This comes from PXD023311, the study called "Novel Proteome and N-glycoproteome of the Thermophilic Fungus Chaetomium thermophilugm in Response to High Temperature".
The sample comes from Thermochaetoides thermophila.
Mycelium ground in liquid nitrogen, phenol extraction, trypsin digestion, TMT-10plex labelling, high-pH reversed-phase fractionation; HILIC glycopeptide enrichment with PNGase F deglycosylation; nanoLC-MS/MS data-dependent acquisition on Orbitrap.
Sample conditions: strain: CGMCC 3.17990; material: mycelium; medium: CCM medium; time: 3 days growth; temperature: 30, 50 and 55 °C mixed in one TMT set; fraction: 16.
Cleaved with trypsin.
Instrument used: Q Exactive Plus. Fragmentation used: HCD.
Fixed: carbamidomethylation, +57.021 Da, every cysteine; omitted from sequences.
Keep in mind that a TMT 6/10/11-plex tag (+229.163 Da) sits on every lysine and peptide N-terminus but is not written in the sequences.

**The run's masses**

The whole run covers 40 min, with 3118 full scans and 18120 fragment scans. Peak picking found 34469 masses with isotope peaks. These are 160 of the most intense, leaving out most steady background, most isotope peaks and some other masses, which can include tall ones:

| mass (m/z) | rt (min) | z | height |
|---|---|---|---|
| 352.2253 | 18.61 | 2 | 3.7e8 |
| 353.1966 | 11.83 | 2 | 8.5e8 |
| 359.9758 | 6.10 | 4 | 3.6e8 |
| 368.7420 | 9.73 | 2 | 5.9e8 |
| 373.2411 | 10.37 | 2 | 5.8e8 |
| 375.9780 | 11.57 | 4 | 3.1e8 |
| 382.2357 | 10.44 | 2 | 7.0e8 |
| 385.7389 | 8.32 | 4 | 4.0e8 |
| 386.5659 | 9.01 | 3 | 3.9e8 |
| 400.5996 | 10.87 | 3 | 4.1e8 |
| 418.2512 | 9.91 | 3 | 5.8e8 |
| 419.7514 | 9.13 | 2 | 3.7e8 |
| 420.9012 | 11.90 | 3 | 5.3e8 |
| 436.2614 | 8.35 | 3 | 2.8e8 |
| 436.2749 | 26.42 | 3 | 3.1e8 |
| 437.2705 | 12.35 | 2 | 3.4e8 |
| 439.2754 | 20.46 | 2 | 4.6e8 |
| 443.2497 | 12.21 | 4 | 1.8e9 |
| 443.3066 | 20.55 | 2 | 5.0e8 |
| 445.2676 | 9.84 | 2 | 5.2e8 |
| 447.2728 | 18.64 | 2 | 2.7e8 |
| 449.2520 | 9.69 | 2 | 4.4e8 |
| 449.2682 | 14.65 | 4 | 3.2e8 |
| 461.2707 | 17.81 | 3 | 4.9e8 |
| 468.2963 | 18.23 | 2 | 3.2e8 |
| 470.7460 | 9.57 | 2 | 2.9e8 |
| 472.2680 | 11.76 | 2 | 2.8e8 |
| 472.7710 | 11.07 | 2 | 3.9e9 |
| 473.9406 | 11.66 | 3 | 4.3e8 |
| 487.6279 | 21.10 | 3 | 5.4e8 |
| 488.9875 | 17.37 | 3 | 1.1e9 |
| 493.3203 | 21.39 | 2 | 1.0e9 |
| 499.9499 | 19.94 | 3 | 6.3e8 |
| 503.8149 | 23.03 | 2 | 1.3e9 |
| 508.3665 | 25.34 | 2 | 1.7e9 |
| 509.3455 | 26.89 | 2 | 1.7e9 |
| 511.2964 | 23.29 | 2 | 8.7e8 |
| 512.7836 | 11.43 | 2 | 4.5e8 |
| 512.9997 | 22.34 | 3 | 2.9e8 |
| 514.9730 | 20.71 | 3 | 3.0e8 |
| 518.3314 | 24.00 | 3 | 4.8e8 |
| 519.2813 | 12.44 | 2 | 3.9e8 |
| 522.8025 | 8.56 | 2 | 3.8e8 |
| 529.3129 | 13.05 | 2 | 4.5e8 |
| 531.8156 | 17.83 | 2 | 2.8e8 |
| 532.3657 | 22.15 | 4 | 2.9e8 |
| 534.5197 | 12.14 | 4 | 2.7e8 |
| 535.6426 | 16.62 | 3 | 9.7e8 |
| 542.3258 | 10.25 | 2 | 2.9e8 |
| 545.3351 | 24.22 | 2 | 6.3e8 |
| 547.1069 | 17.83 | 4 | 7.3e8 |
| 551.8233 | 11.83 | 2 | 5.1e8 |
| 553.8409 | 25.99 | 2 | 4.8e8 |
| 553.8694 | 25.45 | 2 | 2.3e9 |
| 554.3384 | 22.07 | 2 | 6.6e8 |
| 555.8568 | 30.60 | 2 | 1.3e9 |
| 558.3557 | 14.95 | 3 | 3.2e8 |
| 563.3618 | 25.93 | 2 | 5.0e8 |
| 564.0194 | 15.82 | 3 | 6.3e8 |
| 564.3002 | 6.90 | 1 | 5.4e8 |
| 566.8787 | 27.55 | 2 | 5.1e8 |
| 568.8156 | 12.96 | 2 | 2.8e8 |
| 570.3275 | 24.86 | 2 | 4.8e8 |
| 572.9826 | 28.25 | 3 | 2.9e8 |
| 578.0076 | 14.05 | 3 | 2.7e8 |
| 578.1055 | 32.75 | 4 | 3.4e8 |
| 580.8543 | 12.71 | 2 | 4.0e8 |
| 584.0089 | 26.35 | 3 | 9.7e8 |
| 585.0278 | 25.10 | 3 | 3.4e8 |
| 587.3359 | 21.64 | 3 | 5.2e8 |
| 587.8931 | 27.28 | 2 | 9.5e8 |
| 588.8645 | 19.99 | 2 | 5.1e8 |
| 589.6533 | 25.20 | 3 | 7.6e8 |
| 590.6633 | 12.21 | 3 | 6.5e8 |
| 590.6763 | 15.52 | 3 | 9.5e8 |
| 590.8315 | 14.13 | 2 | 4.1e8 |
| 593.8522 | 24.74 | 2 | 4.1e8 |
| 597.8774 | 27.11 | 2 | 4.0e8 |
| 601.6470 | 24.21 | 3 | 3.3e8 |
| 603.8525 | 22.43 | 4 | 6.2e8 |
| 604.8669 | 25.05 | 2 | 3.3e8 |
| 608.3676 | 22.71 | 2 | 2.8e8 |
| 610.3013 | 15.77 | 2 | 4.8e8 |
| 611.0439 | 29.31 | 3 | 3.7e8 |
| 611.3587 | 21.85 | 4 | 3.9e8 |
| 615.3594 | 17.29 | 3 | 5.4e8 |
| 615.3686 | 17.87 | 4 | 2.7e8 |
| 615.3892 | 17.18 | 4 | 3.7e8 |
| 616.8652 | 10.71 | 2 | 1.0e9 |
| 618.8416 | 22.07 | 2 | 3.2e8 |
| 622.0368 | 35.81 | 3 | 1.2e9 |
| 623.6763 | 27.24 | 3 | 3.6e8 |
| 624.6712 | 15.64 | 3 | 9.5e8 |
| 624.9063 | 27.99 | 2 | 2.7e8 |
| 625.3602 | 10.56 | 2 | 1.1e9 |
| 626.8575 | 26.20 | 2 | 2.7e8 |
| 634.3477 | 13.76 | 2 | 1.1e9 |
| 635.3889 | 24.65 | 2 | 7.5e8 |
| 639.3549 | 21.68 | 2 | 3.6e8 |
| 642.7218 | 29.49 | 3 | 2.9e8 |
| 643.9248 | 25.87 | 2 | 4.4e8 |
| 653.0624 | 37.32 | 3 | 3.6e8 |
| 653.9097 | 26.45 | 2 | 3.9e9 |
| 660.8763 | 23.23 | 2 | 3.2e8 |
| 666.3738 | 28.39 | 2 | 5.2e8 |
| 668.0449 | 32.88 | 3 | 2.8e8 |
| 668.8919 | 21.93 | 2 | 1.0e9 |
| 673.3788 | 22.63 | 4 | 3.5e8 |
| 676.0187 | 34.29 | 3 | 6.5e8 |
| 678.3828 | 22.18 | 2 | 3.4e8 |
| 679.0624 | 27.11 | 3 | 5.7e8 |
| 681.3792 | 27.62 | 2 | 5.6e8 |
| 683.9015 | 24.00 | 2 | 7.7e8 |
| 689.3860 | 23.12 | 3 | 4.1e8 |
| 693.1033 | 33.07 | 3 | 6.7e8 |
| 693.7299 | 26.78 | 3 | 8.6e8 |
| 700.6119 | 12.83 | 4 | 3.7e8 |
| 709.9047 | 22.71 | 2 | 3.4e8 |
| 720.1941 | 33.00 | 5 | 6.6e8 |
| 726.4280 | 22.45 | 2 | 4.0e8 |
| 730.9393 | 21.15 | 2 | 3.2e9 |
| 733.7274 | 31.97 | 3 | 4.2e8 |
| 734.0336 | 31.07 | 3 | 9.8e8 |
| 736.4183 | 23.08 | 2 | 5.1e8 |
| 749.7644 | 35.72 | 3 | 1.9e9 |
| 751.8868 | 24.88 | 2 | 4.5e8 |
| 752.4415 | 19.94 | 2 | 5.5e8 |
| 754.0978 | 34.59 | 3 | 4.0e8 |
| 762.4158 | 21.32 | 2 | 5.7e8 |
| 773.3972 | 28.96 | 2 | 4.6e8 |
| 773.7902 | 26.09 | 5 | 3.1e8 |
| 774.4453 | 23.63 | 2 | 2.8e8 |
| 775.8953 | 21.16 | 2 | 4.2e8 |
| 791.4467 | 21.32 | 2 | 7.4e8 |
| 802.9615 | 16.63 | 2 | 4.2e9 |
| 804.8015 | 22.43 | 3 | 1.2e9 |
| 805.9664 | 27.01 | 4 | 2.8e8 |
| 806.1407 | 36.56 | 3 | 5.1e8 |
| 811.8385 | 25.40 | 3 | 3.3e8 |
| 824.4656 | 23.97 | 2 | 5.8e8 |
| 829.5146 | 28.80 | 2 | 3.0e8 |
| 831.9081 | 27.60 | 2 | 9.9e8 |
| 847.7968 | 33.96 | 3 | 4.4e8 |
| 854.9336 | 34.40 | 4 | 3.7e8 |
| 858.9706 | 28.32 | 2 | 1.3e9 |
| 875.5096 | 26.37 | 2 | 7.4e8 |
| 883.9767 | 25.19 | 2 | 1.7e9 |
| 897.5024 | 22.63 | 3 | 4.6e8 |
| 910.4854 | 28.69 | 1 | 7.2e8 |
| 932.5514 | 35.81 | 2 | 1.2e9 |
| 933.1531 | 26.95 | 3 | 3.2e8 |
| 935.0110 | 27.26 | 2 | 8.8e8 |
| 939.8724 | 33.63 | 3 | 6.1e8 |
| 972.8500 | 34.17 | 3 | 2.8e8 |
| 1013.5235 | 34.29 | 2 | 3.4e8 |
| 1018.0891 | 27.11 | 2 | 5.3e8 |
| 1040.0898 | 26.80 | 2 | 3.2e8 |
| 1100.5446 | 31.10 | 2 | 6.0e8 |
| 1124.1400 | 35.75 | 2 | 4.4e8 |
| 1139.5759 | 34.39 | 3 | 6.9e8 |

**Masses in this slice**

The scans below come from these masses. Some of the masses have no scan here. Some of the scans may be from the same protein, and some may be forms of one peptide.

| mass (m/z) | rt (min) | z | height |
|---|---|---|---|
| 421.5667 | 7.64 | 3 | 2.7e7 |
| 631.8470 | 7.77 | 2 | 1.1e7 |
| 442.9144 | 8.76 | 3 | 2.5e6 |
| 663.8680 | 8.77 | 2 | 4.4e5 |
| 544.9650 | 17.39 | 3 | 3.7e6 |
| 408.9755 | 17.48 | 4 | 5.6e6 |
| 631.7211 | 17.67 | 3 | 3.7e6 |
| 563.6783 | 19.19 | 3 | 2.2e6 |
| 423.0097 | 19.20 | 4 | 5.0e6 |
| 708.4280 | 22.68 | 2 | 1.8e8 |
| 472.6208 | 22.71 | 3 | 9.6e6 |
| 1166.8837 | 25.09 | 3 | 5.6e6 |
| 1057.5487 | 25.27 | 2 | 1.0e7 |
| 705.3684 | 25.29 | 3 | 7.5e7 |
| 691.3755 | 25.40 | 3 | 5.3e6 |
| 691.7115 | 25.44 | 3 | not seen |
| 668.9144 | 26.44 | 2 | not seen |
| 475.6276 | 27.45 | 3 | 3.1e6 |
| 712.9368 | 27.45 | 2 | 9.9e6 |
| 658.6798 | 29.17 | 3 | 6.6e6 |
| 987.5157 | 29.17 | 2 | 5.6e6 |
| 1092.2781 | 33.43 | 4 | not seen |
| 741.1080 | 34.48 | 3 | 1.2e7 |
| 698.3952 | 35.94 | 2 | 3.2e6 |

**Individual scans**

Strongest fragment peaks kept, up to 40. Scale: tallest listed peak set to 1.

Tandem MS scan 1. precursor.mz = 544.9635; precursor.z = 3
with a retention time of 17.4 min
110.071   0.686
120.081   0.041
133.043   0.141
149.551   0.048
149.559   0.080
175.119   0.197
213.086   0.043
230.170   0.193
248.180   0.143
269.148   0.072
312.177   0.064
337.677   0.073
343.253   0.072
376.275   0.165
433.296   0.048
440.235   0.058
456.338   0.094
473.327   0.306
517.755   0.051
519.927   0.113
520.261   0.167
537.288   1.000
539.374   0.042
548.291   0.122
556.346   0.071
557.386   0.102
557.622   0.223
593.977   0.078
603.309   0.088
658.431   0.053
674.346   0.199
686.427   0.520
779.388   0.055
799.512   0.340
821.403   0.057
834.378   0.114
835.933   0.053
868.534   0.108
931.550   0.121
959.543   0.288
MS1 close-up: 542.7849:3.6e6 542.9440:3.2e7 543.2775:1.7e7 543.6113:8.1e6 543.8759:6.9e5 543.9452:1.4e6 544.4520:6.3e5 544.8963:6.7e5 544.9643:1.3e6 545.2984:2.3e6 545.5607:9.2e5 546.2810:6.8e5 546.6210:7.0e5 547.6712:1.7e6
Leading candidate: LLTELCHPQHR
Est. probability: 85%
Alternative assignments: LLTEICHPQHR (15%)
Protein: Major facilitator superfamily (MFS) profile domain-containing protein (CTHT_0057310, G0SCI1, Chaetomium thermophilum)
Fragment ions, assuming the first: 175.119 y1 +R, 312.177 y2 +H, 440.235 y3 +Q, 537.288 y4 +P, 269.148 y4²⁺, 674.346 y5 +H, 337.677 y5²⁺, 834.378 y6 +C, 343.253 b1 +L, 456.338 b2 +L, 557.386 b3 +T, 686.427 b4 +E, 799.512 b5 +L, 959.543 b6 +C, 520.261 y4-NH3, 539.374 b3-H2O, 658.431 a4, 931.550 a6, 110.071 imm. H, 133.043 imm. C(cam), 230.170 intact tag

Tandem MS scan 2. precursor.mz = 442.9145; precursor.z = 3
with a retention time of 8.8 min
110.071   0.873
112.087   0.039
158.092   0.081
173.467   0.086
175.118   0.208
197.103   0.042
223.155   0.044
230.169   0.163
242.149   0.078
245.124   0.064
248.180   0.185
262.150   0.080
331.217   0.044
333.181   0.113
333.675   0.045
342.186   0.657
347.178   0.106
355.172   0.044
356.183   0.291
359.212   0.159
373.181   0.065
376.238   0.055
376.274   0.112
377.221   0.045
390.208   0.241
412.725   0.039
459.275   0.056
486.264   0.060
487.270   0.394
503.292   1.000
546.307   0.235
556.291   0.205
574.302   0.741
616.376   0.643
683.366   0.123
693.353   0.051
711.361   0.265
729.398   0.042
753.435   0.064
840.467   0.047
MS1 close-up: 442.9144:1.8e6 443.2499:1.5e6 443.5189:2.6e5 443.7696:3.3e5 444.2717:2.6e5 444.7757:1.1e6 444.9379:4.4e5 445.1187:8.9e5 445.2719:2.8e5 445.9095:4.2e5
Leading candidate: EQSHILQSR
Est. probability: 99%
Protein: Endosomal peripheral membrane protein (CTHT_0041720, G0SAB9, Chaetomium thermophilum)
Fragment ions: 175.118 y1 +R, 262.150 y2 +S, 390.208 y3 +Q, 503.292 y4 +L, 616.376 y5 +I, 753.435 y6 +H, 377.221 y6²⁺, 840.467 y7 +S, 359.212 b1 +E, 487.270 b2 +Q, 574.302 b3 +S, 711.361 b4 +H, 356.183 b4²⁺, 412.725 b5²⁺ +I, 158.092 y1-NH3, 245.124 y2-NH3, 373.181 y3-NH3, 486.264 y4-NH3, 556.291 b3-H2O, 693.353 b4-H2O, 347.178 b4-H2O²⁺, 331.217 a1, 459.275 a2, 546.307 a3, 683.366 a4, 242.149 internal LQ, 110.071 imm. H, 112.087 imm. R-NH3, 230.169 intact tag

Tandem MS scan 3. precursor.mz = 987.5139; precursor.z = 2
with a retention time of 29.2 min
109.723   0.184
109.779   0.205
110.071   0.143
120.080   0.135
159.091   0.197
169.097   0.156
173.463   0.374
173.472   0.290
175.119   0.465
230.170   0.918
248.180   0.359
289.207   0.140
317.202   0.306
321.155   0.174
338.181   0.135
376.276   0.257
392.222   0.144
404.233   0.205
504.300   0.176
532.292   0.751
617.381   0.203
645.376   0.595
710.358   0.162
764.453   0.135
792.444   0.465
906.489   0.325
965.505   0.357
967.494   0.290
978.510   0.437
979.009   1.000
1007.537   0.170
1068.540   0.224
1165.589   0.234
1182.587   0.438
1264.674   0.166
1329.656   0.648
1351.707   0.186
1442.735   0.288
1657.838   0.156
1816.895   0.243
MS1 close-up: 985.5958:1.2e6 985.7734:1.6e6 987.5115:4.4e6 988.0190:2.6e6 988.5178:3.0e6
Leading candidate: SSQLFNTGTVSWVYR
Est. probability: 99%
Protein: Uncharacterized protein (CTHT_0019630, G0S347, Chaetomium thermophilum)
Fragment ions: 175.119 y1 +R, 338.181 y2 +Y, 710.358 y5 +SWV, 967.494 y8 +GTV, 1068.540 y9 +T, 1182.587 y10 +N, 1329.656 y11 +F, 1442.735 y12 +L, 1657.838 y14 +SQ, 317.202 b1 +S, 404.233 b2 +S, 532.292 b3 +Q, 645.376 b4 +L, 792.444 b5 +F, 906.489 b6 +N, 1007.537 b7 +T, 1165.589 b9 +GT, 1264.674 b10 +V, 1351.707 b11 +S, 321.155 y2-NH3, 289.207 a1, 504.300 a3, 617.381 a4, 764.453 a5, 978.510 precursor-H2O²⁺, 979.009 precursor-NH3²⁺, 120.080 imm. F, 159.091 imm. W, 230.170 intact tag

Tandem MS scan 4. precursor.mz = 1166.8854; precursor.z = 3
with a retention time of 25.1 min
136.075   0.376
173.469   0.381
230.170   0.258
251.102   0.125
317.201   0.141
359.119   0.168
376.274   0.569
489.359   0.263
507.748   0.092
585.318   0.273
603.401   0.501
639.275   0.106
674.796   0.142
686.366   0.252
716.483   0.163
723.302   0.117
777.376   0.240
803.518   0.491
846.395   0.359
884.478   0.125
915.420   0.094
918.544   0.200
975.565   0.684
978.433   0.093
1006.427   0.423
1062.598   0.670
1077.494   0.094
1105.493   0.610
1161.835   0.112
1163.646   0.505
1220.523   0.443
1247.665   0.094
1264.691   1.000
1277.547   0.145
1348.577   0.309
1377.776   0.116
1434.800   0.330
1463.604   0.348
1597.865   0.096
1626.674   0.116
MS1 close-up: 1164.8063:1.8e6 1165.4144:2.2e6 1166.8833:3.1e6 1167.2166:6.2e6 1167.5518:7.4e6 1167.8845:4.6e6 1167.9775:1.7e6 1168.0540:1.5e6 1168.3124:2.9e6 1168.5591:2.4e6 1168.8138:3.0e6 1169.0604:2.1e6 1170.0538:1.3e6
Leading candidate: no peptide assigned

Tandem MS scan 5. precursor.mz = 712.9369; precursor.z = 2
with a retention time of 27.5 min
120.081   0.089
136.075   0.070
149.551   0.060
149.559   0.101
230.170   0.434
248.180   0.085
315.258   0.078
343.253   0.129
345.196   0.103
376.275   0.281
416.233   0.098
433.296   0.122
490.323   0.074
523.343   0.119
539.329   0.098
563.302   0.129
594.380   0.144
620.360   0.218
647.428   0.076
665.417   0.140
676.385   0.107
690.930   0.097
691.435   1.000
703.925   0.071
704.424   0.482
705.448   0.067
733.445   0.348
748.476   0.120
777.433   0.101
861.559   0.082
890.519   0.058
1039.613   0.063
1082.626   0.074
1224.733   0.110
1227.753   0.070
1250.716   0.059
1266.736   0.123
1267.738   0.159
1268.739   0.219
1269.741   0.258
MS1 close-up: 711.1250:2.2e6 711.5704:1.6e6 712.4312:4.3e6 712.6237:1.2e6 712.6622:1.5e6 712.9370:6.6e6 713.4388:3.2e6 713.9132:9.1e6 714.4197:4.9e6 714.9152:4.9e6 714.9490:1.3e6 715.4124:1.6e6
Leading candidate: DAFLTTLGK with an M+1 precursor
Est. probability: 90%
Protein: Endosomal peripheral membrane protein (CTHT_0041720, G0SAB9, Chaetomium thermophilum)
Fragment ions: 376.275 y1 +K, 433.296 y2 +G, 647.428 y4 +TL, 748.476 y5 +T, 861.559 y6 +L, 345.196 b1 +D, 416.233 b2 +A, 563.302 b3 +F, 676.385 b4 +L, 777.433 b5 +T, 120.081 imm. F, 230.170 intact tag

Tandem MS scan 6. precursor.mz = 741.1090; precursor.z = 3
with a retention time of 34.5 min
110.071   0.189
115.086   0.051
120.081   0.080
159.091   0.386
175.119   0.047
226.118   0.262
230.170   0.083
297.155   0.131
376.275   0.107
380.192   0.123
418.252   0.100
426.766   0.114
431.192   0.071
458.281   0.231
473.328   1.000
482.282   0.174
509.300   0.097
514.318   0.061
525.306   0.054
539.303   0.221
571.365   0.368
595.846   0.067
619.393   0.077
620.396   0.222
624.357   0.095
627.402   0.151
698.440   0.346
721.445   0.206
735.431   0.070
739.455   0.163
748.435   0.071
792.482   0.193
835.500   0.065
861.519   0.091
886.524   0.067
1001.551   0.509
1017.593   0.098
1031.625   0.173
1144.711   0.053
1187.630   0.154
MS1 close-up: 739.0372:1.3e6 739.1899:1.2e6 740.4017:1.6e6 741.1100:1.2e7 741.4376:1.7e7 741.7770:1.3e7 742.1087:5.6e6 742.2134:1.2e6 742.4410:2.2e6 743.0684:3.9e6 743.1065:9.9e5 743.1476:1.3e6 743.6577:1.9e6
Leading candidate: NLGLAHQNLGLLEAFILR
Est. probability: 90%
Protein: Aminotransferase-like protein (CTHT_0055130, G0SBX4, Chaetomium thermophilum)
Fragment ions: 175.119 y1 +R, 619.393 y5, 748.435 y6 +E, 861.519 y7 +L, 1031.625 y9 +GL, 1144.711 y10 +L, 514.318 b3 +NLG, 627.402 b4 +L, 698.440 b5 +A, 835.500 b6 +H, 418.252 b6²⁺, 482.282 b7²⁺ +Q, 539.303 b8²⁺ +N, 595.846 b9²⁺ +L, 624.357 b10²⁺ +G, 735.431 precursor-NH3³⁺, 110.071 imm. H, 120.081 imm. F, 230.170 intact tag

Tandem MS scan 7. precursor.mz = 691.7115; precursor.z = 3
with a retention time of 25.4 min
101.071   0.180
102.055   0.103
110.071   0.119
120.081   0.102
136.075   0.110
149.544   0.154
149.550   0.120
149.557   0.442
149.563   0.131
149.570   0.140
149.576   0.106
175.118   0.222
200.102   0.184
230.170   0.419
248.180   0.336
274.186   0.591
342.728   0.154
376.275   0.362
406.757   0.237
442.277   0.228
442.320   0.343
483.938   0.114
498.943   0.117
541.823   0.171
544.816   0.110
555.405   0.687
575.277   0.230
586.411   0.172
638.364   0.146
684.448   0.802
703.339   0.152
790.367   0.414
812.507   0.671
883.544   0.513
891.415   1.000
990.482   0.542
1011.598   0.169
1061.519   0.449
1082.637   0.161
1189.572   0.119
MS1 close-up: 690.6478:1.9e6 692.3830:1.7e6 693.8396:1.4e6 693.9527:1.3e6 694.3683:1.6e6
Leading candidate: VLLEQAQAVTSQGEDVR with an M+1 precursor
Est. probability: 99%
Protein: Endosomal peripheral membrane protein (CTHT_0041720, G0SAB9, Chaetomium thermophilum)
Fragment ions: 175.118 y1 +R, 274.186 y2 +V, 575.277 y5 +GED, 703.339 y6 +Q, 790.367 y7 +S, 891.415 y8 +T, 990.482 y9 +V, 1061.519 y10 +A, 1189.572 y11 +Q, 442.320 b2 +VL, 555.405 b3 +L, 684.448 b4 +E, 812.507 b5 +Q, 883.544 b6 +A, 1011.598 b7 +Q, 1082.637 b8 +A, 200.102 internal QA, 101.071 imm. Q, 102.055 imm. E, 230.170 intact tag

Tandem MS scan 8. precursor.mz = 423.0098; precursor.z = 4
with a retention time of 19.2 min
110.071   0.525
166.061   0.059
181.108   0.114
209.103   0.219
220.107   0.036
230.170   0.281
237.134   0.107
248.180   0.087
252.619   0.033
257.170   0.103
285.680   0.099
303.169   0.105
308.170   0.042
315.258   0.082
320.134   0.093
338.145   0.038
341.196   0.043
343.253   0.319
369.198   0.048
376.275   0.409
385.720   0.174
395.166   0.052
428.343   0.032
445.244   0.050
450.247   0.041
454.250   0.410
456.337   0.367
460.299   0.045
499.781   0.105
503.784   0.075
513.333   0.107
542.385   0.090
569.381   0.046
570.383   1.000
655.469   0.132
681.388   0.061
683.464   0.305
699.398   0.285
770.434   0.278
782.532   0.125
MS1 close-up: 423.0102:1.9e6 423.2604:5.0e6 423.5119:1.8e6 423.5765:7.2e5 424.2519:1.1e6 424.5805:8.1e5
Leading candidate: LLNIVHAEGHK
Est. probability: 99%
Protein: Cyclin-dependent kinase 1 (CTHT_0041820, G0SAC8, Chaetomium thermophilum)
Fragment ions: 376.275 y1 +K, 513.333 y2 +H, 257.170 y2²⁺, 285.680 y3²⁺ +G, 699.398 y4 +E, 770.434 y5 +A, 385.720 y5²⁺, 454.250 y6²⁺ +H, 303.169 y6³⁺, 503.784 y7²⁺ +V, 343.253 b1 +L, 456.337 b2 +L, 570.383 b3 +N, 683.464 b4 +I, 782.532 b5 +V, 460.299 b6²⁺ +H, 681.388 y4-H2O, 341.196 y4-H2O²⁺, 445.244 y6-H2O²⁺, 315.258 a1, 428.343 a2, 542.385 a3, 655.469 a4, 181.108 internal HA-CO, 209.103 internal HA, 237.134 internal VH, 308.170 internal VHA, 320.134 internal HAE-H2O, 338.145 internal HAE, 395.166 internal HAEG, 110.071 imm. H, 230.170 intact tag

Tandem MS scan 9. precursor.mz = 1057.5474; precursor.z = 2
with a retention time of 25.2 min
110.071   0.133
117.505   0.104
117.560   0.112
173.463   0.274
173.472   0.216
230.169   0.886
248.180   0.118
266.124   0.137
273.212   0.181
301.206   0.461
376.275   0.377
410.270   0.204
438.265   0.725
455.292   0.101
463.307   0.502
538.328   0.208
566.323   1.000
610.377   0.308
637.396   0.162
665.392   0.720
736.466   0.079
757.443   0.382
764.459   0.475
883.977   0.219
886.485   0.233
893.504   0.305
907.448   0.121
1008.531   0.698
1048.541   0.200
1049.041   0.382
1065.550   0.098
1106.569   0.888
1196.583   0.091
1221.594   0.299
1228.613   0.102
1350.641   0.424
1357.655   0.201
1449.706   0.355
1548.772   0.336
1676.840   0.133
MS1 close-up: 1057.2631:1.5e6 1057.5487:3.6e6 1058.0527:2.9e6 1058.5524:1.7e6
Leading candidate: AHQVVEDGYEFFSK
Est. probability: 99%
Protein: Serine/threonine-protein phosphatase (CTHT_0069360, G0SHA9, Chaetomium thermophilum)
Fragment ions: 376.275 y1 +K, 463.307 y2 +S, 610.377 y3 +F, 757.443 y4 +F, 886.485 y5 +E, 1106.569 y7 +GY, 1221.594 y8 +D, 1350.641 y9 +E, 1449.706 y10 +V, 1548.772 y11 +V, 1676.840 y12 +Q, 907.448 y13²⁺ +H, 301.206 b1 +A, 438.265 b2 +H, 566.323 b3 +Q, 665.392 b4 +V, 764.459 b5 +V, 893.504 b6 +E, 1008.531 b7 +D, 1065.550 b8 +G, 1228.613 b9 +Y, 1357.655 b10 +E, 273.212 a1, 410.270 a2, 538.328 a3, 637.396 a4, 736.466 a5, 1048.541 precursor-H2O²⁺, 1049.041 precursor-NH3²⁺, 266.124 internal HQ, 110.071 imm. H, 230.169 intact tag

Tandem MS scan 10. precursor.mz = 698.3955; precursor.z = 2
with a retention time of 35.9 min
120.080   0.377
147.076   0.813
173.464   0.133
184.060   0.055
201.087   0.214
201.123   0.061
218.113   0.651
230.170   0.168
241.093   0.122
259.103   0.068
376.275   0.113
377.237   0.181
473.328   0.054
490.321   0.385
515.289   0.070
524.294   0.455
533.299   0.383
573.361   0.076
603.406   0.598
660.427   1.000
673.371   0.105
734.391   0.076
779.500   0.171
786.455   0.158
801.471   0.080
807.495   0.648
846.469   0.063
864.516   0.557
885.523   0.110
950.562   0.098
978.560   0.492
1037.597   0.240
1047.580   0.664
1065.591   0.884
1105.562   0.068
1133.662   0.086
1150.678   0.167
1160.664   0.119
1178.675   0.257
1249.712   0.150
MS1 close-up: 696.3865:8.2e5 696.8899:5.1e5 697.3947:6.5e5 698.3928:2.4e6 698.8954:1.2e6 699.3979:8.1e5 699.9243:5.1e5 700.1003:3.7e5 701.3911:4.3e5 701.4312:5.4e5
Leading candidate: FLLGFGNSLAQ
Est. probability: 85%
Alternative assignments: FILGFGNSLAQ (15%)
Protein: Major facilitator superfamily (MFS) profile domain-containing protein (CTHT_0057310, G0SCI1, Chaetomium thermophilum)
Fragment ions, assuming the first: 147.076 y1 +Q, 218.113 y2 +A, 377.237 b1 +F, 490.321 b2 +L, 603.406 b3 +L, 660.427 b4 +G, 807.495 b5 +F, 864.516 b6 +G, 978.560 b7 +N, 1065.591 b8 +S, 1178.675 b9 +L, 1249.712 b10 +A, 201.087 y2-NH3, 1047.580 b8-H2O, 1160.664 b9-H2O, 779.500 a5, 950.562 a7, 1037.597 a8, 1150.678 a9, 201.123 internal SL, 241.093 internal GNS-H2O, 259.103 internal GNS, 120.080 imm. F, 230.170 intact tag

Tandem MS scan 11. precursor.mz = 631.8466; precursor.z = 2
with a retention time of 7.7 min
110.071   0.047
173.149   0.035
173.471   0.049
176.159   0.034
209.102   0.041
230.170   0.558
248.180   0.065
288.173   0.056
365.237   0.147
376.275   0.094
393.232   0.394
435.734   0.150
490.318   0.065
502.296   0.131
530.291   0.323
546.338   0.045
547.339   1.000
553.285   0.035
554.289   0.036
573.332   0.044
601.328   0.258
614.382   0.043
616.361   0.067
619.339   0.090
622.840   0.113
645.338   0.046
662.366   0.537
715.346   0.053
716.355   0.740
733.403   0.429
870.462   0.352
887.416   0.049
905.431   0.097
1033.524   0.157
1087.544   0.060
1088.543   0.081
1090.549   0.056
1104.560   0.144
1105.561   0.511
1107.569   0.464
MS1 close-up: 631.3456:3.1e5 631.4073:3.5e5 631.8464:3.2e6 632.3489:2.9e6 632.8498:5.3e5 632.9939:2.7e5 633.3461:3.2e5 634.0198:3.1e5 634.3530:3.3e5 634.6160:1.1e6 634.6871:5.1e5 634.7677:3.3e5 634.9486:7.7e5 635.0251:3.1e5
Leading candidate: YHAN(+0.98)GNK
Est. probability: 99%
Protein: Major facilitator superfamily (MFS) profile domain-containing protein (CTHT_0057310, G0SCI1, Chaetomium thermophilum)
Fragment ions: 376.275 y1 +K, 490.318 y2 +N, 547.339 y3 +G, 662.366 y4 +N(+0.98), 733.403 y5 +A, 870.462 y6 +H, 435.734 y6²⁺, 393.232 b1 +Y, 530.291 b2 +H, 601.328 b3 +A, 716.355 b4 +N(+0.98), 887.416 b6 +GN, 645.338 y4-NH3, 365.237 a1, 502.296 a2, 573.332 a3, 622.840 precursor-H2O²⁺, 209.102 internal HA, 110.071 imm. H, 230.170 intact tag

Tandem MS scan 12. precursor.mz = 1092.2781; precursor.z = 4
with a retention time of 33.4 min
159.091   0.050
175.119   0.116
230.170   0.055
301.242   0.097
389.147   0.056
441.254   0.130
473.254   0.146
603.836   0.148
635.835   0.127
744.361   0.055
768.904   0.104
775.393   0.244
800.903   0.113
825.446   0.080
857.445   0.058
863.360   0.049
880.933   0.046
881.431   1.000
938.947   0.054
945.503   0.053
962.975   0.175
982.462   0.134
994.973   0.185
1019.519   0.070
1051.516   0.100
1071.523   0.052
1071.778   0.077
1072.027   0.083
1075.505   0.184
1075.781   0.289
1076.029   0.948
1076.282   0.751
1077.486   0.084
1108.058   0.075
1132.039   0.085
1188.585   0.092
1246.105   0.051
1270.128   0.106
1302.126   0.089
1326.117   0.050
Leading candidate: VM(+15.99)RPTDIPDCGLLCDLLWSDPDKDITGWSENDR with an M+2 precursor
Est. probability: 99%
Protein: Serine/threonine-protein phosphatase (CTHT_0069360, G0SHA9, Chaetomium thermophilum)
Fragment ions: 175.119 y1 +R, 863.360 y7, 1077.486 y9 +IT, 775.393 y11²⁺ +KD, 881.431 y13²⁺ +PD, 938.947 y14²⁺ +D, 982.462 y15²⁺ +S, 1075.505 y16²⁺ +W, 1132.039 y17²⁺ +L, 1188.585 y18²⁺ +L, 1246.105 y19²⁺ +D, 1326.117 y20²⁺ +C, 945.503 b6, 473.254 b6²⁺, 635.835 b9²⁺ +IPD, 744.361 b11²⁺ +CG, 800.903 b12²⁺ +L, 857.445 b13²⁺ +L, 994.973 b15²⁺ +CD, 1051.516 b16²⁺ +L, 1108.058 b17²⁺ +L, 1302.126 b20²⁺ +WSD, 301.242 a1, 1075.781 precursor-CH4SO⁴⁺, 389.147 internal LCD, 159.091 imm. W, 230.170 intact tag, 1076.029 precursor-CH4SO⁴⁺ iso1, 1076.282 precursor-CH4SO⁴⁺ iso2

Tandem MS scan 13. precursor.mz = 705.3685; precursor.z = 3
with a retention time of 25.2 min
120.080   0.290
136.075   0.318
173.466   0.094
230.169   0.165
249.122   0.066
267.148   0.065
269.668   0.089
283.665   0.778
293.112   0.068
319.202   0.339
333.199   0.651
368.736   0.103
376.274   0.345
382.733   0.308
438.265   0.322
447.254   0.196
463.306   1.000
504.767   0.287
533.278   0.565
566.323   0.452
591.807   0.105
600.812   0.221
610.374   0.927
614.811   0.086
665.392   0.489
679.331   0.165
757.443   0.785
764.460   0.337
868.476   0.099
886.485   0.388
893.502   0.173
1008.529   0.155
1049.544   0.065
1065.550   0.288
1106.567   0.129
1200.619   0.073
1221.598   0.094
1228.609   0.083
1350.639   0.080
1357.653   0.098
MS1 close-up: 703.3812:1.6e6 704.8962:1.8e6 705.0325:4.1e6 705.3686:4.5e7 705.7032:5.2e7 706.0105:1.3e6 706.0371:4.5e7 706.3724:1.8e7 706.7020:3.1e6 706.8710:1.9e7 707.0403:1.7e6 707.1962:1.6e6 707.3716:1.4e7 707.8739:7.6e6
The same neutral mass as scan 9, in a different charge state and at about the same time. Recurring here: that scan's y1, y2, y3, y4, y5, y7, y8 and y9.
Leading candidate: AHQVVEDGYEFFSK
Est. probability: 99%
Protein: Serine/threonine-protein phosphatase (CTHT_0069360, G0SHA9, Chaetomium thermophilum)
Fragment ions: 376.274 y1 +K, 463.306 y2 +S, 610.374 y3 +F, 757.443 y4 +F, 886.485 y5 +E, 1049.544 y6 +Y, 1106.567 y7 +G, 1221.598 y8 +D, 1350.639 y9 +E, 438.265 b2 +AH, 566.323 b3 +Q, 283.665 b3²⁺, 665.392 b4 +V, 333.199 b4²⁺, 764.460 b5 +V, 382.733 b5²⁺, 893.502 b6 +E, 447.254 b6²⁺, 1008.529 b7 +D, 504.767 b7²⁺, 1065.550 b8 +G, 533.278 b8²⁺, 1228.609 b9 +Y, 614.811 b9²⁺, 1357.653 b10 +E, 679.331 b10²⁺, 868.476 y5-H2O, 1200.619 a9, 293.112 internal YE, 120.080 imm. F, 136.075 imm. Y, 230.169 intact tag

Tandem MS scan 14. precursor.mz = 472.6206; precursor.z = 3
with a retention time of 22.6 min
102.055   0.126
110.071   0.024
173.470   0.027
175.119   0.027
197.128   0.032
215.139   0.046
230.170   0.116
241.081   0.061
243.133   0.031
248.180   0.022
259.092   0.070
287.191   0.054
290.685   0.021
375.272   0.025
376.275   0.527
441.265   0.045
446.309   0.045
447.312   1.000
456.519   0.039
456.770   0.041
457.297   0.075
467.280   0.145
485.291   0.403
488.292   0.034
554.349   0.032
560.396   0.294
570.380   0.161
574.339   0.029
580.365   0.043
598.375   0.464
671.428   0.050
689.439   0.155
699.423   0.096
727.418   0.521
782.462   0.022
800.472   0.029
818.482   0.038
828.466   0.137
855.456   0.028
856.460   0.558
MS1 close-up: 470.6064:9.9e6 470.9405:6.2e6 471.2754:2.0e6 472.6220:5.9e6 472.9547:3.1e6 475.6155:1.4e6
Leading candidate: GPTLEELAK
Est. probability: 99%
Protein: Major facilitator superfamily (MFS) profile domain-containing protein (CTHT_0057310, G0SCI1, Chaetomium thermophilum)
Fragment ions: 376.275 y1 +K, 447.312 y2 +A, 560.396 y3 +L, 689.439 y4 +E, 818.482 y5 +E, 287.191 b1 +G, 485.291 b3 +PT, 598.375 b4 +L, 727.418 b5 +E, 856.460 b6 +E, 671.428 y4-H2O, 800.472 y5-H2O, 467.280 b3-H2O, 580.365 b4-H2O, 457.297 a3, 570.380 a4, 699.423 a5, 828.466 a6, 197.128 internal TL-H2O, 215.139 internal TL, 241.081 internal EE-H2O, 243.133 internal LE, 259.092 internal EE, 102.055 imm. E, 230.170 intact tag

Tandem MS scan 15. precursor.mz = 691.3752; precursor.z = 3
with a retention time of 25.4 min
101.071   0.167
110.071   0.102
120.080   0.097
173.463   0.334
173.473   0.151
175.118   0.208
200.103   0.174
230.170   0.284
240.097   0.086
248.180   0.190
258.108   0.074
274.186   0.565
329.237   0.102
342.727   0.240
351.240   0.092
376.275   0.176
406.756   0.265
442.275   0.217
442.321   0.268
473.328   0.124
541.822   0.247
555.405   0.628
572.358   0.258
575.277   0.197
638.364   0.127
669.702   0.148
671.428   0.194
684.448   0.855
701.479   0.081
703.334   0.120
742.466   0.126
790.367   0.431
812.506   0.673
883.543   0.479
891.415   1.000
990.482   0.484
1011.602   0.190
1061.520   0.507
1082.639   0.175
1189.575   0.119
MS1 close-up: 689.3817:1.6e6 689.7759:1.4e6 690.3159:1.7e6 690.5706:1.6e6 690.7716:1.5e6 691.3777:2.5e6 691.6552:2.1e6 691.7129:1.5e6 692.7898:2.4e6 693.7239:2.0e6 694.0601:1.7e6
Leading candidate: VLLEQAQAVTSQGEDVR
Est. probability: 99%
Protein: Endosomal peripheral membrane protein (CTHT_0041720, G0SAB9, Chaetomium thermophilum)
Fragment ions: 175.118 y1 +R, 274.186 y2 +V, 575.277 y5 +GED, 703.334 y6 +Q, 790.367 y7 +S, 891.415 y8 +T, 990.482 y9 +V, 1061.520 y10 +A, 1189.575 y11 +Q, 329.237 b1 +V, 442.321 b2 +L, 555.405 b3 +L, 684.448 b4 +E, 812.506 b5 +Q, 883.543 b6 +A, 1011.602 b7 +Q, 1082.639 b8 +A, 200.103 internal QA, 240.097 internal EQ-H2O, 258.108 internal EQ, 101.071 imm. Q, 230.170 intact tag

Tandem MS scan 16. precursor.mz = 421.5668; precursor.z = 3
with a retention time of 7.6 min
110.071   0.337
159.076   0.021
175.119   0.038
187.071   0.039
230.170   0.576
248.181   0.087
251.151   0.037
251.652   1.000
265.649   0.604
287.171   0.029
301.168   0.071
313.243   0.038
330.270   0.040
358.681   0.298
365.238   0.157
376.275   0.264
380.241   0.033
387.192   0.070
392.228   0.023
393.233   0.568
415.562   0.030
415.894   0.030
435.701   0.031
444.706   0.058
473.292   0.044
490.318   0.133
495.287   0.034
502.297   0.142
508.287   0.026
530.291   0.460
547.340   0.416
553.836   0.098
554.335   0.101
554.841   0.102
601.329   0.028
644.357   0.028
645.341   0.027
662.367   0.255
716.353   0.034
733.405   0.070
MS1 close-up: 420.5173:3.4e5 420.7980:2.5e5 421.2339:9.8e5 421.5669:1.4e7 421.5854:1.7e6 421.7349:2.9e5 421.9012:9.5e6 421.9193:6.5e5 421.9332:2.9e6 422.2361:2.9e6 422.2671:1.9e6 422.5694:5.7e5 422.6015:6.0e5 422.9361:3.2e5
Same neutral mass as scan 11, in a different charge state and at about the same time. Recurring here: scan 11's b2, b3, b4, y1, y2, y3, y4 and y5.
Leading candidate: YHAN(+0.98)GNK
Est. probability: 99%
Protein: Major facilitator superfamily (MFS) profile domain-containing protein (CTHT_0057310, G0SCI1, Chaetomium thermophilum)
Fragment ions: 376.275 y1 +K, 490.318 y2 +N, 547.340 y3 +G, 662.367 y4 +N(+0.98), 733.405 y5 +A, 393.233 b1 +Y, 530.291 b2 +H, 265.649 b2²⁺, 601.329 b3 +A, 301.168 b3²⁺, 716.353 b4 +N(+0.98), 358.681 b4²⁺, 387.192 b5²⁺ +G, 473.292 y2-NH3, 644.357 y4-H2O, 645.341 y4-NH3, 435.701 b6-NH3²⁺, 365.238 a1, 502.297 a2, 415.562 precursor-H2O³⁺, 415.894 precursor-NH3³⁺, 159.076 internal AN(+0.98)-CO, 187.071 internal AN(+0.98), 110.071 imm. H, 230.170 intact tag

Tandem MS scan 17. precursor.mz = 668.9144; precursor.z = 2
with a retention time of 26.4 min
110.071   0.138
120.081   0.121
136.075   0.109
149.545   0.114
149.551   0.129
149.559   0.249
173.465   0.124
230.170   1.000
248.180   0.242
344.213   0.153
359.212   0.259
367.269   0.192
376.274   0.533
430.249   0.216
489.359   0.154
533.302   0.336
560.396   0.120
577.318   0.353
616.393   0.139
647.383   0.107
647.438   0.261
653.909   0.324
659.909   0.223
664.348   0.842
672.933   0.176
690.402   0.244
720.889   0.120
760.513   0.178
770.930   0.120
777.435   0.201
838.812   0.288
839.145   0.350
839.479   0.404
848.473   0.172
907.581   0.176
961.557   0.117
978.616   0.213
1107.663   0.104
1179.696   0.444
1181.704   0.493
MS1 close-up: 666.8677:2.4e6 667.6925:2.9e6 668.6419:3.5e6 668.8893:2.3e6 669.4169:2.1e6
Leading candidate: EAFISALK
Est. probability: 99%
Protein: SEC7 domain-containing protein (CTHT_0032010, G0S4X5, Chaetomium thermophilum)
Fragment ions: 376.274 y1 +K, 489.359 y2 +L, 560.396 y3 +A, 760.513 y5 +IS, 907.581 y6 +F, 978.616 y7 +A, 359.212 b1 +E, 430.249 b2 +A, 577.318 b3 +F, 690.402 b4 +I, 777.435 b5 +S, 848.473 b6 +A, 961.557 b7 +L, 659.909 precursor-H2O²⁺, 120.081 imm. F, 230.170 intact tag

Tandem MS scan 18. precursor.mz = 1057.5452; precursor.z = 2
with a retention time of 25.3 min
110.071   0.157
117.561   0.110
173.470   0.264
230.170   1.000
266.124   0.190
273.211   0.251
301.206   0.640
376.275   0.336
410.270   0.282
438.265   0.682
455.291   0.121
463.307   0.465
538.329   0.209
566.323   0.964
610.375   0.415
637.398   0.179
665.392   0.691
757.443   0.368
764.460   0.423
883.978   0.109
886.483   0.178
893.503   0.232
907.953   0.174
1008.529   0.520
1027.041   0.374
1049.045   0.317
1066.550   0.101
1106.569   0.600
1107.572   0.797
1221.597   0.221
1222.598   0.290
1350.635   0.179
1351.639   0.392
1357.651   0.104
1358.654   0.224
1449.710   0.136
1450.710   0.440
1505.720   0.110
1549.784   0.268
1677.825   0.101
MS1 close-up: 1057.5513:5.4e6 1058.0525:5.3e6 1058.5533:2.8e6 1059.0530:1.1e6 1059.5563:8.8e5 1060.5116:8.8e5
Same precursor as scan 9 and at about the same time. Recurring here: scan 9's y2, y3, y4, y5, y7, y8, y9 and y10.
Leading candidate: AHQVVEDGYEFFSK
Est. probability: 99%
Protein: Serine/threonine-protein phosphatase (CTHT_0069360, G0SHA9, Chaetomium thermophilum)
Fragment ions: 376.275 y1 +K, 463.307 y2 +S, 610.375 y3 +F, 757.443 y4 +F, 886.483 y5 +E, 1106.569 y7 +GY, 1221.597 y8 +D, 1350.635 y9 +E, 1449.710 y10 +V, 301.206 b1 +A, 438.265 b2 +H, 566.323 b3 +Q, 665.392 b4 +V, 764.460 b5 +V, 893.503 b6 +E, 1008.529 b7 +D, 1357.651 b10 +GYE, 273.211 a1, 410.270 a2, 538.329 a3, 637.398 a4, 1049.045 precursor-NH3²⁺, 266.124 internal HQ, 110.071 imm. H, 230.170 intact tag, 1107.572 y7 iso1, 1222.598 y8 iso1

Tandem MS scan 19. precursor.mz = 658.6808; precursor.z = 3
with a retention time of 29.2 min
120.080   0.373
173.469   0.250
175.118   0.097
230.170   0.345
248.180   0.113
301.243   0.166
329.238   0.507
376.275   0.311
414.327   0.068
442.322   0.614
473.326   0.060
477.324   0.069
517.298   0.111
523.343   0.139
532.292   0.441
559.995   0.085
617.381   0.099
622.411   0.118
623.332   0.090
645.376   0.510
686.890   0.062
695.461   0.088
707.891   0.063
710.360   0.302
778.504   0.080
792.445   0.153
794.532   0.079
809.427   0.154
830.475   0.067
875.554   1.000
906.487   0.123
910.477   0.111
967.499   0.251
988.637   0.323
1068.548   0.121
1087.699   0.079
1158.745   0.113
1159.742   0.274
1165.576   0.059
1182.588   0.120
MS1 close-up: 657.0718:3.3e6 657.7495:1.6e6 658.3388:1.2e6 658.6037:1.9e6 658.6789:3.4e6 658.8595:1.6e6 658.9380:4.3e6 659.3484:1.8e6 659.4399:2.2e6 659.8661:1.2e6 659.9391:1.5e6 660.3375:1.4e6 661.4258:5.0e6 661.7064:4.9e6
The same neutral mass as scan 3, at another charge and at about the same time. The peaks in common include that scan's b4, b5, b6, y1, y5, y8, y9 and y10.
Leading candidate: SSQLFNTGTVSWVYR
Est. probability: 99%
Protein: Uncharacterized protein (CTHT_0019630, G0S347, Chaetomium thermophilum)
Fragment ions: 175.118 y1 +R, 623.332 y4 +WVY, 710.360 y5 +S, 809.427 y6 +V, 910.477 y7 +T, 967.499 y8 +G, 1068.548 y9 +T, 1182.588 y10 +N, 532.292 b3 +SSQ, 645.376 b4 +L, 792.445 b5 +F, 906.487 b6 +N, 617.381 a4, 120.080 imm. F, 230.170 intact tag
Probable co-eluting peptide: VLPGVVFK/2 at m/z 658.94, with 376.275 y1, 442.322 b2, 523.343 y2, 622.411 y3, 695.461 b5, 778.504 y5, 794.532 b6, 875.554 y6, 988.637 y7

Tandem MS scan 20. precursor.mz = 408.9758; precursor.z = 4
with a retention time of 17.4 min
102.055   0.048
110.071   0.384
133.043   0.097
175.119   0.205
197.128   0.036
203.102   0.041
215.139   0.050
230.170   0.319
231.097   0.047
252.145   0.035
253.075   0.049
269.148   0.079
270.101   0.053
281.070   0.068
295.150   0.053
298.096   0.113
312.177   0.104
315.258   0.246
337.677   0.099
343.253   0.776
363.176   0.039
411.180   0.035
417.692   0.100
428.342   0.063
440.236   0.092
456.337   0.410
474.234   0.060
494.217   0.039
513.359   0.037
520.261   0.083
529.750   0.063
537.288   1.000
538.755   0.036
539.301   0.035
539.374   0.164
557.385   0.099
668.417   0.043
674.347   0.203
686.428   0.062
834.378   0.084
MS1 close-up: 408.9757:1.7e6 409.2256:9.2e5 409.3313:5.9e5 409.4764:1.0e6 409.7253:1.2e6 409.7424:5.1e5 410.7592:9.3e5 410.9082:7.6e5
The same neutral mass as scan 1, at another charge and at about the same time. The peaks in common include that scan's y1, y2, y3, y4, y4²⁺, y5, y5²⁺ and y6.
Leading candidate: LLTELCHPQHR
Est. probability: 85%
Alternative assignments: LLTEICHPQHR (15%)
Protein: Major facilitator superfamily (MFS) profile domain-containing protein (CTHT_0057310, G0SCI1, Chaetomium thermophilum)
Fragment ions, assuming the first: 175.119 y1 +R, 312.177 y2 +H, 440.236 y3 +Q, 537.288 y4 +P, 269.148 y4²⁺, 674.347 y5 +H, 337.677 y5²⁺, 834.378 y6 +C, 417.692 y6²⁺, 474.234 y7²⁺ +L, 538.755 y8²⁺ +E, 343.253 b1 +L, 456.337 b2 +L, 557.385 b3 +T, 686.428 b4 +E, 295.150 y2-NH3, 520.261 y4-NH3, 529.750 y8-H2O²⁺, 539.374 b3-H2O, 668.417 b4-H2O, 315.258 a1, 428.342 a2, 197.128 internal LT-H2O, 203.102 internal TE-CO, 215.139 internal LT, 231.097 internal TE, 270.101 internal CH-CO, 298.096 internal CH, 363.176 internal HPQ, 411.180 internal LCH, 102.055 imm. E, 110.071 imm. H, 133.043 imm. C(cam), 230.170 intact tag

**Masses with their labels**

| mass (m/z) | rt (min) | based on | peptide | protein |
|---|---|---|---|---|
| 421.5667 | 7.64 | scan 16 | YHAN(+0.98)GNK | Major facilitator superfamily (MFS) profile domain-containing protein (G0SCI1) |
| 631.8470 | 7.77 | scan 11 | YHAN(+0.98)GNK | Major facilitator superfamily (MFS) profile domain-containing protein (G0SCI1) |
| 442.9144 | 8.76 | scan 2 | EQSHILQSR | Endosomal peripheral membrane protein (G0SAB9) |
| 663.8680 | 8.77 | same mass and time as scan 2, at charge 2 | EQSHILQSR | Endosomal peripheral membrane protein (G0SAB9) |
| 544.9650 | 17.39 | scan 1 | LLTELCHPQHR | Major facilitator superfamily (MFS) profile domain-containing protein (G0SCI1) |
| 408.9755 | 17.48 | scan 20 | LLTELCHPQHR | Major facilitator superfamily (MFS) profile domain-containing protein (G0SCI1) |
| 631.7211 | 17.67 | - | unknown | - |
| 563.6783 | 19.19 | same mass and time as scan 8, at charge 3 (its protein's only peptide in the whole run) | LLNIVHAEGHK | Cyclin-dependent kinase 1 (G0SAC8) (rests on one peptide) |
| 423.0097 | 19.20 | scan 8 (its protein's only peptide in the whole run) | LLNIVHAEGHK | Cyclin-dependent kinase 1 (G0SAC8) (rests on one peptide) |
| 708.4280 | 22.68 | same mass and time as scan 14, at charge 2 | GPTLEELAK | Major facilitator superfamily (MFS) profile domain-containing protein (G0SCI1) |
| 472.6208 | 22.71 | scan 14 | GPTLEELAK | Major facilitator superfamily (MFS) profile domain-containing protein (G0SCI1) |
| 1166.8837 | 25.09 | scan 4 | unknown | - |
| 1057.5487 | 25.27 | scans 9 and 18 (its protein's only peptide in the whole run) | AHQVVEDGYEFFSK | Serine/threonine-protein phosphatase (G0SHA9) (rests on one peptide) |
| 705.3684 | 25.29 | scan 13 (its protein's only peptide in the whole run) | AHQVVEDGYEFFSK | Serine/threonine-protein phosphatase (G0SHA9) (rests on one peptide) |
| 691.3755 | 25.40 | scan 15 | VLLEQAQAVTSQGEDVR | Endosomal peripheral membrane protein (G0SAB9) |
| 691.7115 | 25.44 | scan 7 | VLLEQAQAVTSQGEDVR with an M+1 precursor | Endosomal peripheral membrane protein (G0SAB9) |
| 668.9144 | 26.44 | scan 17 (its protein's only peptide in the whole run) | EAFISALK | SEC7 domain-containing protein (G0S4X5) (rests on one peptide) |
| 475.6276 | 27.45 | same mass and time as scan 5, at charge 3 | DAFLTTLGK with an M+1 precursor | Endosomal peripheral membrane protein (G0SAB9) |
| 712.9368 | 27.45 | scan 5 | DAFLTTLGK with an M+1 precursor | Endosomal peripheral membrane protein (G0SAB9) |
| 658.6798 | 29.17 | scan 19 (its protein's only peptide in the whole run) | SSQLFNTGTVSWVYR | Uncharacterized protein (G0S347) (rests on one peptide) |
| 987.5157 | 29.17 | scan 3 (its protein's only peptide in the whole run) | SSQLFNTGTVSWVYR | Uncharacterized protein (G0S347) (rests on one peptide) |
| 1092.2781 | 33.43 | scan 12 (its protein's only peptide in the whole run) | VM(+15.99)RPTDIPDCGLLCDLLWSDPDKDITGWSENDR with an M+2 precursor | Serine/threonine-protein phosphatase (G0SHA9) (rests on one peptide) |
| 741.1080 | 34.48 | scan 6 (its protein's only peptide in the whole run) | NLGLAHQNLGLLEAFILR | Aminotransferase-like protein (G0SBX4) (rests on one peptide) |
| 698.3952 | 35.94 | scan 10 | FLLGFGNSLAQ | Major facilitator superfamily (MFS) profile domain-containing protein (G0SCI1) |

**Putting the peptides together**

- Scans 1, 10, 11, 14, 16 and 20: 4 peptides of Major facilitator superfamily (MFS) profile domain-containing protein (CTHT_0057310, G0SCI1, Chaetomium thermophilum). These scans cover residues 135-145, 151-161, 239-245 and 479-487 of its 512 residues.
- Scans 2, 5, 7 and 15: 3 peptides of Endosomal peripheral membrane protein (CTHT_0041720, G0SAB9, Chaetomium thermophilum). These scans cover residues 244-252, 570-578 and 877-893 of its 1655 residues.
- Scans 9, 12, 13 and 18: 2 peptides of Serine/threonine-protein phosphatase (CTHT_0069360, G0SHA9, Chaetomium thermophilum). These scans cover residues 189-221 and 247-260 of its 323 residues.